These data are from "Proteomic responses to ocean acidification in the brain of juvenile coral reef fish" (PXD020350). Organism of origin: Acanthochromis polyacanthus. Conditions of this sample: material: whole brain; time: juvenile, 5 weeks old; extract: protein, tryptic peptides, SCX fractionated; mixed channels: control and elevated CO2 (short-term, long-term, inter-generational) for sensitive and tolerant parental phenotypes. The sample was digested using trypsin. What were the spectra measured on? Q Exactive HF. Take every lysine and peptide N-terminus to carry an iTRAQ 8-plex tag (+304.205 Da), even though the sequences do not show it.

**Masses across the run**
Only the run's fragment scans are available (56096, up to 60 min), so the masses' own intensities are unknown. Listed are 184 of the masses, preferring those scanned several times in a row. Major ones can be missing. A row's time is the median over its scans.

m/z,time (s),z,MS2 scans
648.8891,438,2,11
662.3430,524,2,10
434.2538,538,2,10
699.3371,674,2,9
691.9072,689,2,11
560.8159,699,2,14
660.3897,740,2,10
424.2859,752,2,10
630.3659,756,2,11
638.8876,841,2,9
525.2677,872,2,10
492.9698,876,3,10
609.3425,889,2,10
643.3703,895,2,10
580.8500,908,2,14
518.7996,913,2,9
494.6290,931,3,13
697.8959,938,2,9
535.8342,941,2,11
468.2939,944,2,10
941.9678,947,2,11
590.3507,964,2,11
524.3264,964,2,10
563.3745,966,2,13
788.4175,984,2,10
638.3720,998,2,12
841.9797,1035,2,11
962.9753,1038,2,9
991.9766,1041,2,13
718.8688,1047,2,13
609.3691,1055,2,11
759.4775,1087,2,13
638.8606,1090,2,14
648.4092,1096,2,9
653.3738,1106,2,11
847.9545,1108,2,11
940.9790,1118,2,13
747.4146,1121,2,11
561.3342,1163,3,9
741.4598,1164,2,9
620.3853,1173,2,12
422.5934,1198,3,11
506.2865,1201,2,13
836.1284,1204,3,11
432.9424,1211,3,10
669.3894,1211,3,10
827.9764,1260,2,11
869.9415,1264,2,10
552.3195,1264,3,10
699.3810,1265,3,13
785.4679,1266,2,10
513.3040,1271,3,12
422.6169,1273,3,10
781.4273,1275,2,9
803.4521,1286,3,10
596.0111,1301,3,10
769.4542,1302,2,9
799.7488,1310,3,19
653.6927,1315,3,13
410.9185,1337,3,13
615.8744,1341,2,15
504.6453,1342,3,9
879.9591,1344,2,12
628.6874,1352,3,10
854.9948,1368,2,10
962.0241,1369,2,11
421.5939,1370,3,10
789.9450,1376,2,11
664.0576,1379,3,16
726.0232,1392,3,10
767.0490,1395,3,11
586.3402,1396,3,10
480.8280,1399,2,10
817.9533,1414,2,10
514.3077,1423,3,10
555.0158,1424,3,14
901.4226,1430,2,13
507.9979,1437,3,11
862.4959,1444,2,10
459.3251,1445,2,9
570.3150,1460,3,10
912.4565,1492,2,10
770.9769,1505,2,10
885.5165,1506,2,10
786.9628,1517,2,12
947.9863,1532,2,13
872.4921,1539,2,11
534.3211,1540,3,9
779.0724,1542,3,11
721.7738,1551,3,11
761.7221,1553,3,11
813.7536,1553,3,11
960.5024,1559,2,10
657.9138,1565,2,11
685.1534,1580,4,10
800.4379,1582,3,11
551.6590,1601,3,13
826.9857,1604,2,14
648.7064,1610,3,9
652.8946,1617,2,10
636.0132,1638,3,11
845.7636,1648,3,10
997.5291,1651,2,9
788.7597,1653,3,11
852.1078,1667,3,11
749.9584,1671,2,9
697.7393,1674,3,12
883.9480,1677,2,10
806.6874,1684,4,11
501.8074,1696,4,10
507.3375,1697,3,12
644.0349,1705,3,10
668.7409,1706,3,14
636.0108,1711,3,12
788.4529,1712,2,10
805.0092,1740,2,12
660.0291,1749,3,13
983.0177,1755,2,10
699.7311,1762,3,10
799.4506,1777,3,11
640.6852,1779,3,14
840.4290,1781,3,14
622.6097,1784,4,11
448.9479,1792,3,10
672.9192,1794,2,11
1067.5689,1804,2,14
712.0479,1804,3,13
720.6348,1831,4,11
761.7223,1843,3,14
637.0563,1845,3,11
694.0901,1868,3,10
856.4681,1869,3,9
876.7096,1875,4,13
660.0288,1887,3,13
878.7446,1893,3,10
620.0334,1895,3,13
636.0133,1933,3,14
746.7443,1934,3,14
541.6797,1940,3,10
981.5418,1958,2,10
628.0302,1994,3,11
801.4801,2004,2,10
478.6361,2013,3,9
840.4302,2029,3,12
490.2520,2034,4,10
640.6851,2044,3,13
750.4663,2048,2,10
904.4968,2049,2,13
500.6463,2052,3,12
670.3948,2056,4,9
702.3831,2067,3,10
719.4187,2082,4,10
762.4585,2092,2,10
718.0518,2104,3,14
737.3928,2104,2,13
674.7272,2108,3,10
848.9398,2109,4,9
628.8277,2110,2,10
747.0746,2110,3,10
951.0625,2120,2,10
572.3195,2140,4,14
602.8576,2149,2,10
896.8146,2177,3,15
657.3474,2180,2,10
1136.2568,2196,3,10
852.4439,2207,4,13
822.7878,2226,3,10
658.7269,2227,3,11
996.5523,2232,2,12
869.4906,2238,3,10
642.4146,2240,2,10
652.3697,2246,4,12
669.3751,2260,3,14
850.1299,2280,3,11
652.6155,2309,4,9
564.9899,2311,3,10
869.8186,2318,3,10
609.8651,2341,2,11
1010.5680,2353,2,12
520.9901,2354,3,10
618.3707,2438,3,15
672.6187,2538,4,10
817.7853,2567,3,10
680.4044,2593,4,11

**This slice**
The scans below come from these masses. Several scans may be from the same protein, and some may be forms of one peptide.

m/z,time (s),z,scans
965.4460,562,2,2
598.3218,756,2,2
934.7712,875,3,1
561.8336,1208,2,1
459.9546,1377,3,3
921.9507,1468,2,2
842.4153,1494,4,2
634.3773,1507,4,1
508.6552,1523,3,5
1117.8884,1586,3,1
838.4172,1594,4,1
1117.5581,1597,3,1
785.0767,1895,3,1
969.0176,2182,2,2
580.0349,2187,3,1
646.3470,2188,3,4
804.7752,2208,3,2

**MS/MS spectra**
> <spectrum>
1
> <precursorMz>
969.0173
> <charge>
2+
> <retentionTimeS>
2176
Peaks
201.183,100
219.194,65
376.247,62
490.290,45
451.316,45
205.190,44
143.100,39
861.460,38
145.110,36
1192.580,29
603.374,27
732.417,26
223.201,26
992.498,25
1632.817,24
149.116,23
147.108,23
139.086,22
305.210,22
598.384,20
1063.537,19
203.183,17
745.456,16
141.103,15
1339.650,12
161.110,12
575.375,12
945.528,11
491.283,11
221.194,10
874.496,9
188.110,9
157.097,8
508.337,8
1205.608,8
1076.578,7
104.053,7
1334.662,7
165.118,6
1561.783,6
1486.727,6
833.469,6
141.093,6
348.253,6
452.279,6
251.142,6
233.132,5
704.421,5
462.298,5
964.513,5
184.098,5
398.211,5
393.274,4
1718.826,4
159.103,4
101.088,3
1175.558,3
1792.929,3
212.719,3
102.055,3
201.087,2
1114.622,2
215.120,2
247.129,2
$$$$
Best hit: ANLEEMAEFFK - almost certain, 99%
From: EWS RNA-binding protein 1b (A0A3Q1FCR4)
Ions assigned: 102.06: Imm-E, 104.05: Imm-M, 201.09: internal-AE, 305.21: intact tag, 348.25: a1, 376.25: b1, 451.32: y1, 462.30: a2, 490.29: b2, 575.38: a3, 598.38: y2, 603.37: b3, 704.42: a4, 732.42: b4, 745.46: y3, 833.47: a5, 861.46: b5, 874.50: y4, 945.53: y5, 992.50: b6, 1063.54: b7, 1076.58: y6, 1175.56: b8-17, 1192.58: b8, 1205.61: y7, 1334.66: y8, 1339.65: b9, 1486.73: b10, 1561.78: y10

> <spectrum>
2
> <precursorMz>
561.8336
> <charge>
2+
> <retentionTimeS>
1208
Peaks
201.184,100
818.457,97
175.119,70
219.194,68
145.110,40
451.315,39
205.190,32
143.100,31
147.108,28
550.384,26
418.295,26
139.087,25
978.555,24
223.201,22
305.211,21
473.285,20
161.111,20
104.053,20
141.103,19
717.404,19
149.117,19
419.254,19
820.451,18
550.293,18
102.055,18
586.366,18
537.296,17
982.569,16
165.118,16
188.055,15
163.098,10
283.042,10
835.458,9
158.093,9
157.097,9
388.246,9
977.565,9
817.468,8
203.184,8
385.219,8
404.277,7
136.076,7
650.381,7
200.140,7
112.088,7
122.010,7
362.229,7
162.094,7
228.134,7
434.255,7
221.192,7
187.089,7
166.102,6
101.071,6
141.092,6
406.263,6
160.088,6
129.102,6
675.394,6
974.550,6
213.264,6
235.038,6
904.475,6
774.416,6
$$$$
Best hit: TMLANIR - almost certain, 99%
From: Inositol-1-monophosphatase (A0A3Q1G5Q5)
Ions assigned: 104.05: Imm-M, 112.09: Imm-R-17, 158.09: y1-17, 175.12: y1, 305.21: intact tag, 385.22: y3-17, 406.26: b1, 473.29: y4, 537.30: b2, 586.37: y5, 650.38: b3, 717.40: y6, 817.47: b5-18, 835.46: b5

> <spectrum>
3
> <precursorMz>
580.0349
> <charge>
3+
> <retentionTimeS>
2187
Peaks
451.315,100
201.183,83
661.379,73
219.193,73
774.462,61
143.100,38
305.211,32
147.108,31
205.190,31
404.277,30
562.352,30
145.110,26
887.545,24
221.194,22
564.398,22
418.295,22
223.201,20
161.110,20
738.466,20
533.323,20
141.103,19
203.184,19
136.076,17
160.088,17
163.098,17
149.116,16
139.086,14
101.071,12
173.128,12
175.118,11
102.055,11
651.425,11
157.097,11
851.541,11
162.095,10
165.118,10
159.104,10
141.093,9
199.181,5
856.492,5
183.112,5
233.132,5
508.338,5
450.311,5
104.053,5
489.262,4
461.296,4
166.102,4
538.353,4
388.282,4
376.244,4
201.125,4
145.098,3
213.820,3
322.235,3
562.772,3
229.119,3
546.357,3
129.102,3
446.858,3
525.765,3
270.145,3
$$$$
Best hit: VEQLIISSIK - almost certain, 99%
From: Inositol-1-monophosphatase (A0A3Q1G5Q5)
Ions assigned: 101.07: Imm-Q, 102.06: Imm-E, 305.21: intact tag, 404.28: b1, 451.32: y1, 533.32: b2, 564.40: y2, 651.43: y3, 661.38: b3, 738.47: y4, 774.46: b4, 851.54: y5, 887.55: b5

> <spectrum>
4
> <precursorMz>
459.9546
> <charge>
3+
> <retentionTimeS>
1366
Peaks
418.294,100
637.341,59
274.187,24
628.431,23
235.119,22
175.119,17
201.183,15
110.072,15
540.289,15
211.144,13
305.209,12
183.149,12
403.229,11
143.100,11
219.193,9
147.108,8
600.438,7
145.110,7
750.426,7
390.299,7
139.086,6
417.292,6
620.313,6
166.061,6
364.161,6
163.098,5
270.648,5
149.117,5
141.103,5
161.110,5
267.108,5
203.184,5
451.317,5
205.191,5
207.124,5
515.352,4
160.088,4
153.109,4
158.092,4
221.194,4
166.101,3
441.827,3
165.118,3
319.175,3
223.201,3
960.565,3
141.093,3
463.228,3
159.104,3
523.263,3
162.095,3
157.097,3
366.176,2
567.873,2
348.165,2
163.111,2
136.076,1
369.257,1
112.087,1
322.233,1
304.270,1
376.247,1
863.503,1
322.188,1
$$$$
Best hit: LPLLPHEVR - almost certain, 99%
From: Guided entry of tail-anchored proteins factor 3, ATPase (ASNA1, A0A3Q1EUQ0)
Ions assigned: 110.07: Imm-H, 112.09: Imm-R-17, 158.09: y1-17, 175.12: y1, 183.15: internal-PL-28, 207.12: internal-PH-28, 211.14: internal-PL, 235.12: internal-PH, 267.11: internal-HE, 270.65: y4^2, 274.19: y2, 319.18: y5^2, 348.17: internal-HEV-18, 364.16: internal-PHE, 366.18: internal-HEV, 390.30: a1, 403.23: y3, 418.29: b1, 463.23: internal-PHEV, 515.35: b2, 523.26: y4-17, 540.29: y4, 600.44: a3, 620.31: y5-17, 628.43: b3, 637.34: y5, 750.43: y6, 863.50: y7, 960.57: y8

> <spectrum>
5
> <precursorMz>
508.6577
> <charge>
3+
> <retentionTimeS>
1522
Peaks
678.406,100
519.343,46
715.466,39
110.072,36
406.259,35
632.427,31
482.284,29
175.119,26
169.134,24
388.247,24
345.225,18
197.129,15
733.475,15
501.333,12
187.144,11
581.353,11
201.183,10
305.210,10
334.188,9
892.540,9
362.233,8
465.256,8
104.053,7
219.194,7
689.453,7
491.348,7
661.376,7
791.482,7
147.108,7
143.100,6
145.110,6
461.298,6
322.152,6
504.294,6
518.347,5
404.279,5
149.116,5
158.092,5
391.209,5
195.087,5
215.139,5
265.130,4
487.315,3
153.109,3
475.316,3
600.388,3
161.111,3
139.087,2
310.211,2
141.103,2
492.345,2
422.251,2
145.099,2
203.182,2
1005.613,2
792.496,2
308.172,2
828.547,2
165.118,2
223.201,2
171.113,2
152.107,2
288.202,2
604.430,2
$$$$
Best hit: TILTIPVHGIR - almost certain, 99%
From: Inositol-1-monophosphatase (A0A3Q1G5Q5)
Ions assigned: 110.07: Imm-H, 158.09: y1-17, 169.13: internal-PV-28, 171.11: internal-GI, 175.12: y1, 187.14: internal-LT-28, 195.09: internal-HG, 197.13: internal-PV, 215.14: internal-LT, 288.20: y2, 305.21: intact tag, 308.17: internal-HGI, 310.21: internal-IPV, 334.19: internal-PVH, 345.23: y3, 391.21: internal-PVHG, 406.26: b1, 465.26: y4-17, 482.28: y4, 491.35: a2, 501.33: b2-18, 504.29: internal-PVHGI, 519.34: b2, 581.35: y5, 604.43: a3, 632.43: b3, 661.38: y6-17, 678.41: y6, 715.47: b4-18, 733.48: b4, 791.48: y7, 828.55: b5-18, 892.54: y8, 1005.61: y9

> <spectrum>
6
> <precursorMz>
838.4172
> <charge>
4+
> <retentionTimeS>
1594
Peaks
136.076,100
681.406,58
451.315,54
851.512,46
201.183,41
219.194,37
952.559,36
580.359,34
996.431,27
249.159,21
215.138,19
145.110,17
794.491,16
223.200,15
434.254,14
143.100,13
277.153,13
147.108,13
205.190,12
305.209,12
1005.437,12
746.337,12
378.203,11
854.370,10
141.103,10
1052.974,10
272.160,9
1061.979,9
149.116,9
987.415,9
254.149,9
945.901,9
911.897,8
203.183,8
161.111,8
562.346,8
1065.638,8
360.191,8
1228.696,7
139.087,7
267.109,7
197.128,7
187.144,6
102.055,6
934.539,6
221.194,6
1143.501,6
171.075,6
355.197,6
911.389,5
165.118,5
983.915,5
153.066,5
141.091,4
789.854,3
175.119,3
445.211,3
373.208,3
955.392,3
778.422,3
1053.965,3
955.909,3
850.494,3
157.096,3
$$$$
Best hit: EMGRPEEQDDSENSTIYITGLTEK - almost certain, 99%
From: EWS RNA-binding protein 1b (A0A3Q1FCR4)
Ions assigned: 102.06: Imm-E, 136.08: Imm-Y, 187.14: internal-TI-28, 197.13: internal-TI-18, 215.14: internal-TI, 249.16: internal-IY-28, 254.15: internal-ITG-18, 272.16: internal-ITG, 277.15: internal-IY, 305.21: intact tag, 360.19: internal-TIY-18, 373.21: internal-TGLT, 378.20: internal-TIY, 434.25: b1, 451.32: y1, 562.35: y2-18, 580.36: y2, 681.41: y3, 746.34: b10^2, 778.42: b4, 789.85: b11^2, 794.49: y4, 851.51: y5, 854.37: b12^2, 911.39: b13^2, 911.90: b13^2 iso1, 934.54: y6-18, 945.90: b14-18^2, 952.56: y6, 996.43: b15-18^2, 1005.44: b15^2, 1052.97: b16-18^2, 1061.98: b16^2, 1065.64: y7, 1143.50: b17^2, 1228.70: y8

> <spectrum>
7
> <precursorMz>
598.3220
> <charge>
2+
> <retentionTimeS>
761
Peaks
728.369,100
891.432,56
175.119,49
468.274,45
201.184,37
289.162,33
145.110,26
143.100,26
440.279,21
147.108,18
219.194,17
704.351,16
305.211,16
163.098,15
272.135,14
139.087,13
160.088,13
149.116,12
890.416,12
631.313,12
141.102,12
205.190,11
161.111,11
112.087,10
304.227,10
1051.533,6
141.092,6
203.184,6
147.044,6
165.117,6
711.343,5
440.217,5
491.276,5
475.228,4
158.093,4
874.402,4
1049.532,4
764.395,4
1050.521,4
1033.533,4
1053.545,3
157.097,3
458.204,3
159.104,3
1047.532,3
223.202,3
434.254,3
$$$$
Best hit: YPGVGENR - almost certain, 99%
From: EWS RNA-binding protein 1b (A0A3Q1FCR4)
Ions assigned: 112.09: Imm-R-17, 157.10: internal-GV, 158.09: y1-17, 175.12: y1, 272.14: y2-17, 289.16: y2, 305.21: intact tag, 440.22: internal-PGVGE, 440.28: a1, 458.20: y4-17, 468.27: b1, 475.23: y4, 631.31: y6, 711.34: y7-17, 728.37: y7

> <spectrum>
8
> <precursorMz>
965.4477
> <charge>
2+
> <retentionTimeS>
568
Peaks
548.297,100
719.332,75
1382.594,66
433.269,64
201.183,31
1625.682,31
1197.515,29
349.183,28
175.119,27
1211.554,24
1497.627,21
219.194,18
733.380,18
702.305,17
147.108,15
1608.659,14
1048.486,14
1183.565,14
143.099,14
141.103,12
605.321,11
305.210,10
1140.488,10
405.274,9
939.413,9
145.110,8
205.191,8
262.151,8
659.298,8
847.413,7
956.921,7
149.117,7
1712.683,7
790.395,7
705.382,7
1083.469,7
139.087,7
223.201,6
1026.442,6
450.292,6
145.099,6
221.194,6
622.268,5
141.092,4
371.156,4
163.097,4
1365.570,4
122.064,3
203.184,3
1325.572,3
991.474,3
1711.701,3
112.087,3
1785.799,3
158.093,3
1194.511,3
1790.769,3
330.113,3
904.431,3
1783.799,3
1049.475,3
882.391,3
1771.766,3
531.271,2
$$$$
Best hit: QDGQGGGSGYPGSESSR - almost certain, 99%
From: EWS RNA-binding protein 1b (A0A3Q1FCR4)
Ions assigned: 112.09: Imm-R-17, 158.09: y1-17, 175.12: y1, 262.15: y2, 305.21: intact tag, 349.18: y3, 371.16: internal-PGSE, 405.27: a1, 433.27: b1, 531.27: b2-17, 548.30: b2, 605.32: b3, 622.27: y6, 702.31: y7-17, 705.38: a4, 719.33: y7, 733.38: b4, 790.40: b5, 847.41: b6, 882.39: y8, 904.43: b7, 939.41: y9, 956.92: precursor-17^2, 991.47: b8, 1026.44: y10, 1048.49: b9, 1083.47: y11, 1140.49: y12, 1183.57: a10, 1194.51: b10-17, 1197.52: y13, 1211.55: b10, 1325.57: y14, 1365.57: y15-17, 1382.59: y15, 1497.63: y16

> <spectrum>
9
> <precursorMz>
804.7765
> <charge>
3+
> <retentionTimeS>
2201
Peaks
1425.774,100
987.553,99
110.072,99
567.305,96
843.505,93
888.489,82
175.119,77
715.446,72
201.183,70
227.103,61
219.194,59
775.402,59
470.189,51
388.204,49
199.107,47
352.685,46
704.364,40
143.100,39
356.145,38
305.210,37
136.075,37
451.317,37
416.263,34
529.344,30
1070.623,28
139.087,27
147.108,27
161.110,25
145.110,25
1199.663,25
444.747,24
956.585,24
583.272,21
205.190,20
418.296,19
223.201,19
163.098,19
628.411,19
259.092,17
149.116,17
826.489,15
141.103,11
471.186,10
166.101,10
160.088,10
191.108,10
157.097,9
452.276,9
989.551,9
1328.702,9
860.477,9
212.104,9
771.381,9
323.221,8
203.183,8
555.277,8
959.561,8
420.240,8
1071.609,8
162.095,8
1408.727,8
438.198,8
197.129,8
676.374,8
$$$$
Best hit: FDHALVPEENIQSVIGALR - almost certain, 99%
From: Cytosolic arginine sensor for mTORC1 subunit 2 (A0A3Q1FBF6)
Ions assigned: 110.07: Imm-H, 175.12: y1, 197.13: internal-VP, 199.11: internal-PE-28, 227.10: internal-PE, 259.09: internal-EE, 305.21: intact tag, 352.69: b3^2, 356.15: internal-PEE, 388.20: b4^2, 416.26: y4, 444.75: b5^2, 452.28: b1, 470.19: internal-PEEN, 529.34: y5, 567.31: b2, 583.27: internal-PEENI, 628.41: y6, 676.37: a3, 704.36: b3, 715.45: y7, 775.40: b4, 826.49: y8-17, 843.51: y8, 888.49: b5, 956.59: y9, 959.56: a6, 987.55: b6, 1070.62: y10, 1199.66: y11, 1328.70: y12, 1408.73: y13-17, 1425.77: y13

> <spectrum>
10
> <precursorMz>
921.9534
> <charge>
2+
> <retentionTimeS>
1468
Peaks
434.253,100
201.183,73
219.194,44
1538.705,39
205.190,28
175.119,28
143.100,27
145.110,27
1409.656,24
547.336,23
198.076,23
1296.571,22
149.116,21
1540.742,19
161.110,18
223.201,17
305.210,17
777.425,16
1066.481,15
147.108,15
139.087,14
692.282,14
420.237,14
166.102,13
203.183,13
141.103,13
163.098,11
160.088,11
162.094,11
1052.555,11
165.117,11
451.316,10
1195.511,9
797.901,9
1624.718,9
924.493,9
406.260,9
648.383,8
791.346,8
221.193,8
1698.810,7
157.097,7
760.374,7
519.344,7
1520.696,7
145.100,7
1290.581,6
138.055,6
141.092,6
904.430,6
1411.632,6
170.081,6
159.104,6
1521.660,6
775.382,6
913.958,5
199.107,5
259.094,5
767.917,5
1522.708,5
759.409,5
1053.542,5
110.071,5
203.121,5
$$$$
Best hit: EITEFQVGRDDTE - almost certain, 99%
From: Inositol-1-monophosphatase (A0A3Q1G5Q5)
Ions assigned: 305.21: intact tag, 406.26: a1, 434.25: b1, 519.34: a2, 547.34: b2, 648.38: b3, 692.28: y6, 759.41: b4-18, 777.43: b4, 791.35: y7, 797.90: b11^2, 924.49: b5, 1052.56: b6, 1066.48: y9, 1195.51: y10, 1296.57: y11, 1409.66: y12

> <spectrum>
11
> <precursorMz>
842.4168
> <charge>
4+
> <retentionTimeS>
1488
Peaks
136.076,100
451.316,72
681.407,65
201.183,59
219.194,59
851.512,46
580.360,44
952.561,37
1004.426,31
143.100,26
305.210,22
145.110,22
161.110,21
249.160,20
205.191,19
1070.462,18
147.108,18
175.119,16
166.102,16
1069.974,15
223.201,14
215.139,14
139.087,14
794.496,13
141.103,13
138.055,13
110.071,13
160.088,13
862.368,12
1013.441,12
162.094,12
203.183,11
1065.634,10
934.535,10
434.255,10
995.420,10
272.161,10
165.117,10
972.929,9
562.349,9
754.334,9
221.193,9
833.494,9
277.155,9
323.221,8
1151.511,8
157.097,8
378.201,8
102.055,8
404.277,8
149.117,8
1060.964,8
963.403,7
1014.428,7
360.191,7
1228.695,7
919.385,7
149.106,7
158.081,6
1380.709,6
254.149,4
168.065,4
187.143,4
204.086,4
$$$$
Relative to scan 6, this peptide measures about 16.00 Da heavier. Recurring here: that scan's y1, y2, y3, y4, y5, y6, y7 and y8. Shifted by that mass, divided by the ion's charge: that scan's b10^2 to 754.33, b12^2 to 862.37, b13^2 to 919.39, b15^2 to 1013.44, b16^2 to 1069.97.
Best hit: EM[+15.9949]GRPEEQDDSENSTIYITGLTEK - almost certain, 99%
From: EWS RNA-binding protein 1b (A0A3Q1FCR4)
Ions assigned: 102.06: Imm-E, 136.08: Imm-Y, 187.14: internal-TI-28, 215.14: internal-TI, 249.16: internal-IY-28, 254.15: internal-ITG-18, 272.16: internal-ITG, 277.16: internal-IY, 305.21: intact tag, 360.19: internal-TIY-18, 378.20: internal-TIY, 434.26: b1, 451.32: y1, 562.35: y2-18, 580.36: y2, 681.41: y3, 754.33: b10^2, 794.50: y4, 833.49: y5-18, 851.51: y5, 862.37: b12^2, 919.39: b13^2, 934.54: y6-18, 952.56: y6, 1004.43: b15-18^2, 1013.44: b15^2, 1060.96: b16-18^2, 1065.63: y7, 1069.97: b16^2, 1151.51: b17^2, 1228.70: y8

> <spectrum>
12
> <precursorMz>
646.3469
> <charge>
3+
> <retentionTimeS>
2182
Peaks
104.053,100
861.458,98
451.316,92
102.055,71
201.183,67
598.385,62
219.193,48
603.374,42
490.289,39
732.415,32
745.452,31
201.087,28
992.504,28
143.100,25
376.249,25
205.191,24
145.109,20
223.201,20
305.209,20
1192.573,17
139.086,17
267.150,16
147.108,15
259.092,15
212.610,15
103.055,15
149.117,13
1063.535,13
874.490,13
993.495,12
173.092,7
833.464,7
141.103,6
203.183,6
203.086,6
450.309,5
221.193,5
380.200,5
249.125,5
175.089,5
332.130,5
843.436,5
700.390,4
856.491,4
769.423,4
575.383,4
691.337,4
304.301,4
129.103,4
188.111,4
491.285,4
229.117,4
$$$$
The same neutral mass as scan 1, in a different charge state and at about the same time. The peaks in common include scan 1's b5, b6, b7, b8, y1, y2, y3 and y4.
Best hit: ANLEEMAEFFK - almost certain, 99%
From: EWS RNA-binding protein 1b (A0A3Q1FCR4)
Ions assigned: 102.06: Imm-E, 104.05: Imm-M, 173.09: internal-AE-28, 175.09: internal-MA-28, 201.09: internal-AE, 203.09: internal-MA, 259.09: internal-EE, 305.21: intact tag, 376.25: b1, 451.32: y1, 490.29: b2, 575.38: a3, 598.39: y2, 603.37: b3, 732.42: b4, 745.45: y3, 833.46: a5, 856.49: y4-18, 861.46: b5, 874.49: y4, 992.50: b6, 1063.54: b7, 1192.57: b8

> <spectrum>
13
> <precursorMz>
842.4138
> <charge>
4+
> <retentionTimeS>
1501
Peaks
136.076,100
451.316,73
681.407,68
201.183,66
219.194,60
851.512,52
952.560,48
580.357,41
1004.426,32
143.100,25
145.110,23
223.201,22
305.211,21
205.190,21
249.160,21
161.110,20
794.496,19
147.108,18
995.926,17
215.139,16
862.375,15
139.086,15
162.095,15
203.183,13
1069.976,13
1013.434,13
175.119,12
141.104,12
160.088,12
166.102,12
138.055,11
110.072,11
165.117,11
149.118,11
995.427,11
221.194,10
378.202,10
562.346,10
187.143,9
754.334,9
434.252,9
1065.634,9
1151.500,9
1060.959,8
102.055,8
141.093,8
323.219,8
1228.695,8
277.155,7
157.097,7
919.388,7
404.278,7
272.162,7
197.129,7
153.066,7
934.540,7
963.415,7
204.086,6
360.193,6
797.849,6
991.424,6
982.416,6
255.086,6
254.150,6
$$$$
Same precursor as scan 11 and at about the same time. The peaks in common include scan 11's y1, y2, y3, y4, y5, y6, y7 and y8.
Best hit: EM[+15.9949]GRPEEQDDSENSTIYITGLTEK - almost certain, 99%
From: EWS RNA-binding protein 1b (A0A3Q1FCR4)
Ions assigned: 102.06: Imm-E, 136.08: Imm-Y, 187.14: internal-TI-28, 197.13: internal-TI-18, 215.14: internal-TI, 249.16: internal-IY-28, 254.15: internal-ITG-18, 272.16: internal-ITG, 277.16: internal-IY, 305.21: intact tag, 360.19: internal-TIY-18, 378.20: internal-TIY, 434.25: b1, 451.32: y1, 562.35: y2-18, 580.36: y2, 681.41: y3, 754.33: b10^2, 794.50: y4, 797.85: b11^2, 851.51: y5, 862.38: b12^2, 919.39: b13^2, 934.54: y6-18, 952.56: y6, 1004.43: b15-18^2, 1013.43: b15^2, 1060.96: b16-18^2, 1065.63: y7, 1069.98: b16^2, 1151.50: b17^2, 1228.70: y8

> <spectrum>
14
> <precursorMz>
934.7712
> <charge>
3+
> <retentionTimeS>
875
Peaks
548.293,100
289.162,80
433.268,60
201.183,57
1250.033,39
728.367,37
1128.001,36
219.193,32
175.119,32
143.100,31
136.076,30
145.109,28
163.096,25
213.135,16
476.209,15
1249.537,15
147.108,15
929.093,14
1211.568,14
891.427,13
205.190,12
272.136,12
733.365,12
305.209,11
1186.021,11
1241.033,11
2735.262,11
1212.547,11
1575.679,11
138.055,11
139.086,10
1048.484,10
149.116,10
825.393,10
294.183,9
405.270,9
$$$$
Compared with scan 8, this peptide measures about 872.41 Da heavier. Shared peaks include that scan's b1, b2, b4, b9, b10 and y1.
Best hit: QDGQGGGSGYPGSESSRYPGVGENR - highly likely, 90%
From: EWS RNA-binding protein 1b (A0A3Q1FCR4)
Ions assigned: 136.08: Imm-Y, 175.12: y1, 272.14: y2-17, 289.16: y2, 305.21: intact tag, 405.27: a1, 433.27: b1, 548.29: b2, 728.37: y7, 733.37: b4, 891.43: y8, 929.09: precursor-17^3, 1048.48: b9, 1128.00: y23^2, 1211.57: b10

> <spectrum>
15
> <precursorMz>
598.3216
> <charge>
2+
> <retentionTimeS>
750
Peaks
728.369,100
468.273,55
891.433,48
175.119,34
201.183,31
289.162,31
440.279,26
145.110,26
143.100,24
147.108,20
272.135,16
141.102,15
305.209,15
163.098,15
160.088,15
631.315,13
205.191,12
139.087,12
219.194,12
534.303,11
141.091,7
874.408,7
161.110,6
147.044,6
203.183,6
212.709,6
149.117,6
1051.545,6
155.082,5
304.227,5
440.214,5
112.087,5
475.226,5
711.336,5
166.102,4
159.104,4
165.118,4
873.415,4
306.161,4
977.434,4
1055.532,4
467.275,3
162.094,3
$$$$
The same precursor as scan 7 and at about the same time. Shared peaks include scan 7's b1, y1, y2, y4, y6 and y7.
Best hit: YPGVGENR - almost certain, 99%
From: EWS RNA-binding protein 1b (A0A3Q1FCR4)
Ions assigned: 112.09: Imm-R-17, 155.08: internal-PG, 175.12: y1, 272.14: y2-17, 289.16: y2, 440.21: internal-PGVGE, 440.28: a1, 468.27: b1, 475.23: y4, 631.32: y6, 711.34: y7-17, 728.37: y7

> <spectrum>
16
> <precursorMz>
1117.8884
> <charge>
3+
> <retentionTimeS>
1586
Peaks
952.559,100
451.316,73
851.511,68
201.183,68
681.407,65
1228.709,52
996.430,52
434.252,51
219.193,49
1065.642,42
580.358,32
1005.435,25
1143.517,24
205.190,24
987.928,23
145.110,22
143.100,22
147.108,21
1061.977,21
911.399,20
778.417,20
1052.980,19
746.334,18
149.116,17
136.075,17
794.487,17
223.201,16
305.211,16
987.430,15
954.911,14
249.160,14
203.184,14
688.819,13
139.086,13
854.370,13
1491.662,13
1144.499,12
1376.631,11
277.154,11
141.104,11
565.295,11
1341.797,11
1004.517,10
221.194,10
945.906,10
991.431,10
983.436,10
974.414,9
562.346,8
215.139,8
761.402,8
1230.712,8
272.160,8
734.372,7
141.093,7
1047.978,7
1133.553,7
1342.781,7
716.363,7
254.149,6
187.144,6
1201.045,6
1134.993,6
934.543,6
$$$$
Best hit: EMGRPEEQDDSENSTIYITGLTEK with an M+1 precursor - almost certain, 99%
From: EWS RNA-binding protein 1b (A0A3Q1FCR4)
Ions assigned: 136.08: Imm-Y, 187.14: internal-TI-28, 215.14: internal-TI, 249.16: internal-IY-28, 254.15: internal-ITG-18, 272.16: internal-ITG, 277.15: internal-IY, 305.21: intact tag, 434.25: b1, 451.32: y1, 562.35: y2-18, 565.30: b2, 580.36: y2, 681.41: y3, 688.82: b9^2, 746.33: b10^2, 778.42: b4, 794.49: y4, 851.51: y5, 854.37: b12^2, 911.40: b13^2, 934.54: y6-18, 945.91: b14-18^2, 952.56: y6, 954.91: b14^2, 996.43: b15-18^2, 1004.52: b6, 1005.44: b15^2, 1052.98: b16-18^2, 1061.98: b16^2, 1065.64: y7, 1133.55: b7, 1134.99: b17-17^2, 1143.52: b17^2, 1228.71: y8, 1341.80: y9, 1376.63: b9, 1491.66: b10

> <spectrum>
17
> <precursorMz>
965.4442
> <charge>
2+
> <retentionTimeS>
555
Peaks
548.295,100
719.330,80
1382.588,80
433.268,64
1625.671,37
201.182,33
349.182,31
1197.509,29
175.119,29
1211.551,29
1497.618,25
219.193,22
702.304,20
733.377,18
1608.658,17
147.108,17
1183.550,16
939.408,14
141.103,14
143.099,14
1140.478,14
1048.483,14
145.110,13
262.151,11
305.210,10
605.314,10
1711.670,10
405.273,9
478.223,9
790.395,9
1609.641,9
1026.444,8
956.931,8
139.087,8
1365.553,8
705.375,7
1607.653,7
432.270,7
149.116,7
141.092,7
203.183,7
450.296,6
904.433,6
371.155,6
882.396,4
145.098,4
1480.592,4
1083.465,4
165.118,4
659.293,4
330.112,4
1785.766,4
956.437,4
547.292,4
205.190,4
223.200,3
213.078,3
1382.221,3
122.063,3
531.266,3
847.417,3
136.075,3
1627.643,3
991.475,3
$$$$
The same precursor as scan 8 and at about the same time. Recurring here: that scan's y8, y9, y10, y11, y12, y13, y15 and y16.
Best hit: QDGQGGGSGYPGSESSR - almost certain, 99%
From: EWS RNA-binding protein 1b (A0A3Q1FCR4)
Ions assigned: 136.08: Imm-Y, 175.12: y1, 262.15: y2, 305.21: intact tag, 349.18: y3, 371.16: internal-PGSE, 405.27: a1, 433.27: b1, 478.22: y4, 531.27: b2-17, 548.30: b2, 605.31: b3, 702.30: y7-17, 719.33: y7, 733.38: b4, 790.40: b5, 847.42: b6, 882.40: y8, 904.43: b7, 939.41: y9, 956.44: precursor-18^2, 956.93: precursor-17^2, 991.48: b8, 1026.44: y10, 1048.48: b9, 1083.47: y11, 1140.48: y12, 1197.51: y13, 1211.55: b10, 1365.55: y15-17, 1382.59: y15, 1480.59: y16-17, 1497.62: y16

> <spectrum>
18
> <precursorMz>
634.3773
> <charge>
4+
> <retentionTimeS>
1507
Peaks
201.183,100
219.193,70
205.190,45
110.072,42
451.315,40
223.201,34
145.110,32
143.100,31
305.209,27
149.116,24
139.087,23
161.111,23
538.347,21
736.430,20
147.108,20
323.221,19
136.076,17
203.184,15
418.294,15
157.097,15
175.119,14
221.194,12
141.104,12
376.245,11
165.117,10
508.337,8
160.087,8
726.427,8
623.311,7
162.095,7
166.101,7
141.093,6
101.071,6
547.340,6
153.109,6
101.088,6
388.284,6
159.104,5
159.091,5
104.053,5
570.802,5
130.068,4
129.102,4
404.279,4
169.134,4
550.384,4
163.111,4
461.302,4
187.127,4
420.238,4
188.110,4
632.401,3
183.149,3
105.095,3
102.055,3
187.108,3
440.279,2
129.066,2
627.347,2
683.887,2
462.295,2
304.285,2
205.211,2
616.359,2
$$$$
Best hit: none found

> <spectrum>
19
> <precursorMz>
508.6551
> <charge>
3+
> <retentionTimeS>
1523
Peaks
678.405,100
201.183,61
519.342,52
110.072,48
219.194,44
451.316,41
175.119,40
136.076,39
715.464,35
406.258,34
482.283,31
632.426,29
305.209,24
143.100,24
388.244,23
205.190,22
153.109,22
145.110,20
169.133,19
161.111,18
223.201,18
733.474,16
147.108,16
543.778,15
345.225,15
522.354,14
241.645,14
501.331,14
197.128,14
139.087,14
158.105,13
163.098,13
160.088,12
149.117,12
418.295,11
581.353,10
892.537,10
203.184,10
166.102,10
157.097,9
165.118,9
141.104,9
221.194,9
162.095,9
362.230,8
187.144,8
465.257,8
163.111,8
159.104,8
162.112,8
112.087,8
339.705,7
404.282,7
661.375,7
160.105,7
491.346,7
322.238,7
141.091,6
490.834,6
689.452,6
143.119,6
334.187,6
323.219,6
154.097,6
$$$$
Same precursor as scan 5 and at about the same time. The peaks in common include that scan's b3, b4, y1, y3, y4, y5, y6 and y8.
Best hit: TILTIPVHGIR - almost certain, 99%
From: Inositol-1-monophosphatase (A0A3Q1G5Q5)
Ions assigned: 110.07: Imm-H, 112.09: Imm-R-17, 169.13: internal-PV-28, 175.12: y1, 197.13: internal-PV, 241.65: y4^2, 334.19: internal-PVH, 339.71: y6^2, 345.23: y3, 406.26: b1, 465.26: y4-17, 482.28: y4, 491.35: a2, 501.33: b2-18, 519.34: b2, 581.35: y5, 632.43: b3, 661.38: y6-17, 678.41: y6, 715.46: b4-18, 733.47: b4, 892.54: y8

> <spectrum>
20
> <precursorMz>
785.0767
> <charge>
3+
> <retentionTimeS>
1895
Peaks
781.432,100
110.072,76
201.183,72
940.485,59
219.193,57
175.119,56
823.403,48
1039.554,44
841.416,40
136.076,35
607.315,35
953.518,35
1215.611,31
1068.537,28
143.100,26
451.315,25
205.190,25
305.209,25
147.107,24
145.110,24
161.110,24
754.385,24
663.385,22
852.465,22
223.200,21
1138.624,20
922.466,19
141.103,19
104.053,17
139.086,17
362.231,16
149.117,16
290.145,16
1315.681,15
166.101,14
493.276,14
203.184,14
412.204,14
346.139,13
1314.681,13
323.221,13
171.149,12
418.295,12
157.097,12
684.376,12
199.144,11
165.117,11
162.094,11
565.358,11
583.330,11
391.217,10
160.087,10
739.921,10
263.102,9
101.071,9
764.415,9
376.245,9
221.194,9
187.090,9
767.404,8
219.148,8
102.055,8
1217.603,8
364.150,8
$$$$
Best hit: GMNFSVVVFDTAPTGHTLR - almost certain, 99%
From: Guided entry of tail-anchored proteins factor 3, ATPase (ASNA1, A0A3Q1EUQ0)
Ions assigned: 104.05: Imm-M, 110.07: Imm-H, 171.15: internal-VV-28, 175.12: y1, 199.14: internal-VV, 263.10: internal-FD, 346.14: internal-FDT-18, 362.23: b1, 364.15: internal-FDT, 391.22: y7^2, 493.28: b2, 583.33: y5, 607.32: b3, 684.38: y6, 754.39: b4, 781.43: y7, 823.40: b5-18, 841.42: b5, 852.47: y8, 922.47: b6-18, 940.49: b6, 953.52: y9, 1039.55: b7, 1068.54: y10, 1138.62: b8, 1215.61: y11, 1314.68: y12, 1315.68: y12 iso1

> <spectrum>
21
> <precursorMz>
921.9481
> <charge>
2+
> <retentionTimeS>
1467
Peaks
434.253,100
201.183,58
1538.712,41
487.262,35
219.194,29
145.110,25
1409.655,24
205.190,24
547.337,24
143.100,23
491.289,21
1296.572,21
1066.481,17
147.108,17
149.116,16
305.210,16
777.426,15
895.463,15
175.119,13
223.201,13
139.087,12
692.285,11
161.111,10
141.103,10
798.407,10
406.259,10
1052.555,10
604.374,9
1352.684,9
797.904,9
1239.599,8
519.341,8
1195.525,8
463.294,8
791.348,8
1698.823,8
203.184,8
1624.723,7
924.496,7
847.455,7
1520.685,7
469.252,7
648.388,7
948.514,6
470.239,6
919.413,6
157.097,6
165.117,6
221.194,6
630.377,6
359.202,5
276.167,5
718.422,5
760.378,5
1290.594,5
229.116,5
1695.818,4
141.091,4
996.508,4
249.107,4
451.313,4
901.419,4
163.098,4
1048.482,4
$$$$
The same precursor as scan 10 and at about the same time. The peaks in common include that scan's b6, b11^2, y6, y7, y9, y10, y11 and y12.
Best hit: EITEFQVGRDDTE - highly likely, 90%
From: Inositol-1-monophosphatase (A0A3Q1G5Q5)
Ions assigned: 249.11: y2, 305.21: intact tag, 406.26: a1, 434.25: b1, 519.34: a2, 547.34: b2, 630.38: b3-18, 648.39: b3, 692.29: y6, 777.43: b4, 791.35: y7, 797.90: b11^2, 798.41: b11^2 iso1, 919.41: y8, 924.50: b5, 1048.48: y9-18, 1052.56: b6, 1066.48: y9, 1195.53: y10, 1296.57: y11, 1409.66: y12

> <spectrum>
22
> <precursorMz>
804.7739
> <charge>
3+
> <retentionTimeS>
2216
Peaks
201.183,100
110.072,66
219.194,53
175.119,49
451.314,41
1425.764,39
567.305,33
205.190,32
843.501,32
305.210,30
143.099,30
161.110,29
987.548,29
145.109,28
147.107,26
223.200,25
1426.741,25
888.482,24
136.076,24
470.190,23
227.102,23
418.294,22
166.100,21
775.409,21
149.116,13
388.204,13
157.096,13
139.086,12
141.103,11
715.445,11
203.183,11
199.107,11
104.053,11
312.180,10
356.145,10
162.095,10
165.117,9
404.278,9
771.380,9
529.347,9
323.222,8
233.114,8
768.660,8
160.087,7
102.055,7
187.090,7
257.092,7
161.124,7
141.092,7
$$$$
Same precursor as scan 9 and at about the same time. Shared peaks include scan 9's b4^2, b5, b6, y1, y5, y7, y8 and y13.
Best hit: FDHALVPEENIQSVIGALR - highly likely, 90%
From: Cytosolic arginine sensor for mTORC1 subunit 2 (A0A3Q1FBF6)
Ions assigned: 102.06: Imm-E, 110.07: Imm-H, 175.12: y1, 305.21: intact tag, 356.15: internal-PEE, 388.20: b4^2, 470.19: internal-PEEN, 529.35: y5, 567.31: b2, 715.45: y7, 775.41: b4, 843.50: y8, 888.48: b5, 987.55: b6, 1425.76: y13

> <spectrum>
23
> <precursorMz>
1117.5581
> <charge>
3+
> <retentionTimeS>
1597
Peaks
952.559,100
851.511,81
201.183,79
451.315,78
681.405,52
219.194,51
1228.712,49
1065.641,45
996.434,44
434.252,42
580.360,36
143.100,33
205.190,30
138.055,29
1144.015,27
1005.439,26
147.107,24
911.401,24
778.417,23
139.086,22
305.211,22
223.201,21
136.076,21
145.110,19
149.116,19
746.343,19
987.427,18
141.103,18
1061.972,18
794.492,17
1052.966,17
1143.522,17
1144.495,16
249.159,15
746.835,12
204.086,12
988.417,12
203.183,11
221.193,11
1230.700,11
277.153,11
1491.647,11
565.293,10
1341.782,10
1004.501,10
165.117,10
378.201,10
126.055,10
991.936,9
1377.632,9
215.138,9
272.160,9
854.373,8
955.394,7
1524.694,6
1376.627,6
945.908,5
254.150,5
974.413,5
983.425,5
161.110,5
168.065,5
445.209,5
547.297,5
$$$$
Same neutral mass as scan 6, in a different charge state and at about the same time. The peaks in common include scan 6's y1, y2, y3, y4, y5, y6, y7 and y8.
Best hit: EMGRPEEQDDSENSTIYITGLTEK - almost certain, 99%
From: EWS RNA-binding protein 1b (A0A3Q1FCR4)
Ions assigned: 136.08: Imm-Y, 215.14: internal-TI, 249.16: internal-IY-28, 254.15: internal-ITG-18, 272.16: internal-ITG, 277.15: internal-IY, 305.21: intact tag, 378.20: internal-TIY, 434.25: b1, 451.32: y1, 565.29: b2, 580.36: y2, 681.41: y3, 746.34: b10^2, 778.42: b4, 794.49: y4, 851.51: y5, 854.37: b12^2, 911.40: b13^2, 945.91: b14-18^2, 952.56: y6, 996.43: b15-18^2, 1004.50: b6, 1005.44: b15^2, 1052.97: b16-18^2, 1061.97: b16^2, 1065.64: y7, 1143.52: b17^2, 1144.02: b17^2 iso1, 1228.71: y8, 1341.78: y9, 1376.63: b9, 1377.63: b22-17^2, 1491.65: b10

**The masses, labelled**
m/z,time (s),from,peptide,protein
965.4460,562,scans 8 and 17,QDGQGGGSGYPGSESSR,EWS RNA-binding protein 1b (A0A3Q1FCR4)
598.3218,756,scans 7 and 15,YPGVGENR,EWS RNA-binding protein 1b (A0A3Q1FCR4)
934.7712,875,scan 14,QDGQGGGSGYPGSESSRYPGVGENR,EWS RNA-binding protein 1b (A0A3Q1FCR4)
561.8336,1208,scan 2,TMLANIR,Inositol-1-monophosphatase (A0A3Q1G5Q5)
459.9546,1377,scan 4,LPLLPHEVR,ASNA1
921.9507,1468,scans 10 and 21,EITEFQVGRDDTE,Inositol-1-monophosphatase (A0A3Q1G5Q5)
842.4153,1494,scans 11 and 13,EM[+15.9949]GRPEEQDDSENSTIYITGLTEK,EWS RNA-binding protein 1b (A0A3Q1FCR4)
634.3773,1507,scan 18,no label,-
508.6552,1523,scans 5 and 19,TILTIPVHGIR,Inositol-1-monophosphatase (A0A3Q1G5Q5)
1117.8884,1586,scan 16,EMGRPEEQDDSENSTIYITGLTEK with an M+1 precursor,EWS RNA-binding protein 1b (A0A3Q1FCR4)
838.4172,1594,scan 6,EMGRPEEQDDSENSTIYITGLTEK,EWS RNA-binding protein 1b (A0A3Q1FCR4)
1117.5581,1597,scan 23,EMGRPEEQDDSENSTIYITGLTEK,EWS RNA-binding protein 1b (A0A3Q1FCR4)
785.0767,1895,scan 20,GMNFSVVVFDTAPTGHTLR,ASNA1
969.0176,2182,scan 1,ANLEEMAEFFK,EWS RNA-binding protein 1b (A0A3Q1FCR4)
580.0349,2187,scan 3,VEQLIISSIK,Inositol-1-monophosphatase (A0A3Q1G5Q5)
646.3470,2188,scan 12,ANLEEMAEFFK,EWS RNA-binding protein 1b (A0A3Q1FCR4)
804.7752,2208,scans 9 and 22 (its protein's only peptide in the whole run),FDHALVPEENIQSVIGALR,Cytosolic arginine sensor for mTORC1 subunit 2 (A0A3Q1FBF6) (rests on one peptide)

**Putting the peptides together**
- Scans 1, 6, 7, 8, 11, 12, 13, 14, 15, 16, 17 and 23: 5 peptides of EWS RNA-binding protein 1b (A0A3Q1FCR4). These scans cover residues 239-263 and 309-343 of its 602 residues.
- Scans 2, 3, 5, 10, 19 and 21: 4 peptides of Inositol-1-monophosphatase (A0A3Q1G5Q5). These scans cover residues 50-59, 174-191 and 265-277 of its 277 residues.
- Scans 4 and 20: 2 peptides of Guided entry of tail-anchored proteins factor 3, ATPase (ASNA1, A0A3Q1EUQ0). These scans cover residues 151-169 and 312-320 of its 341 residues.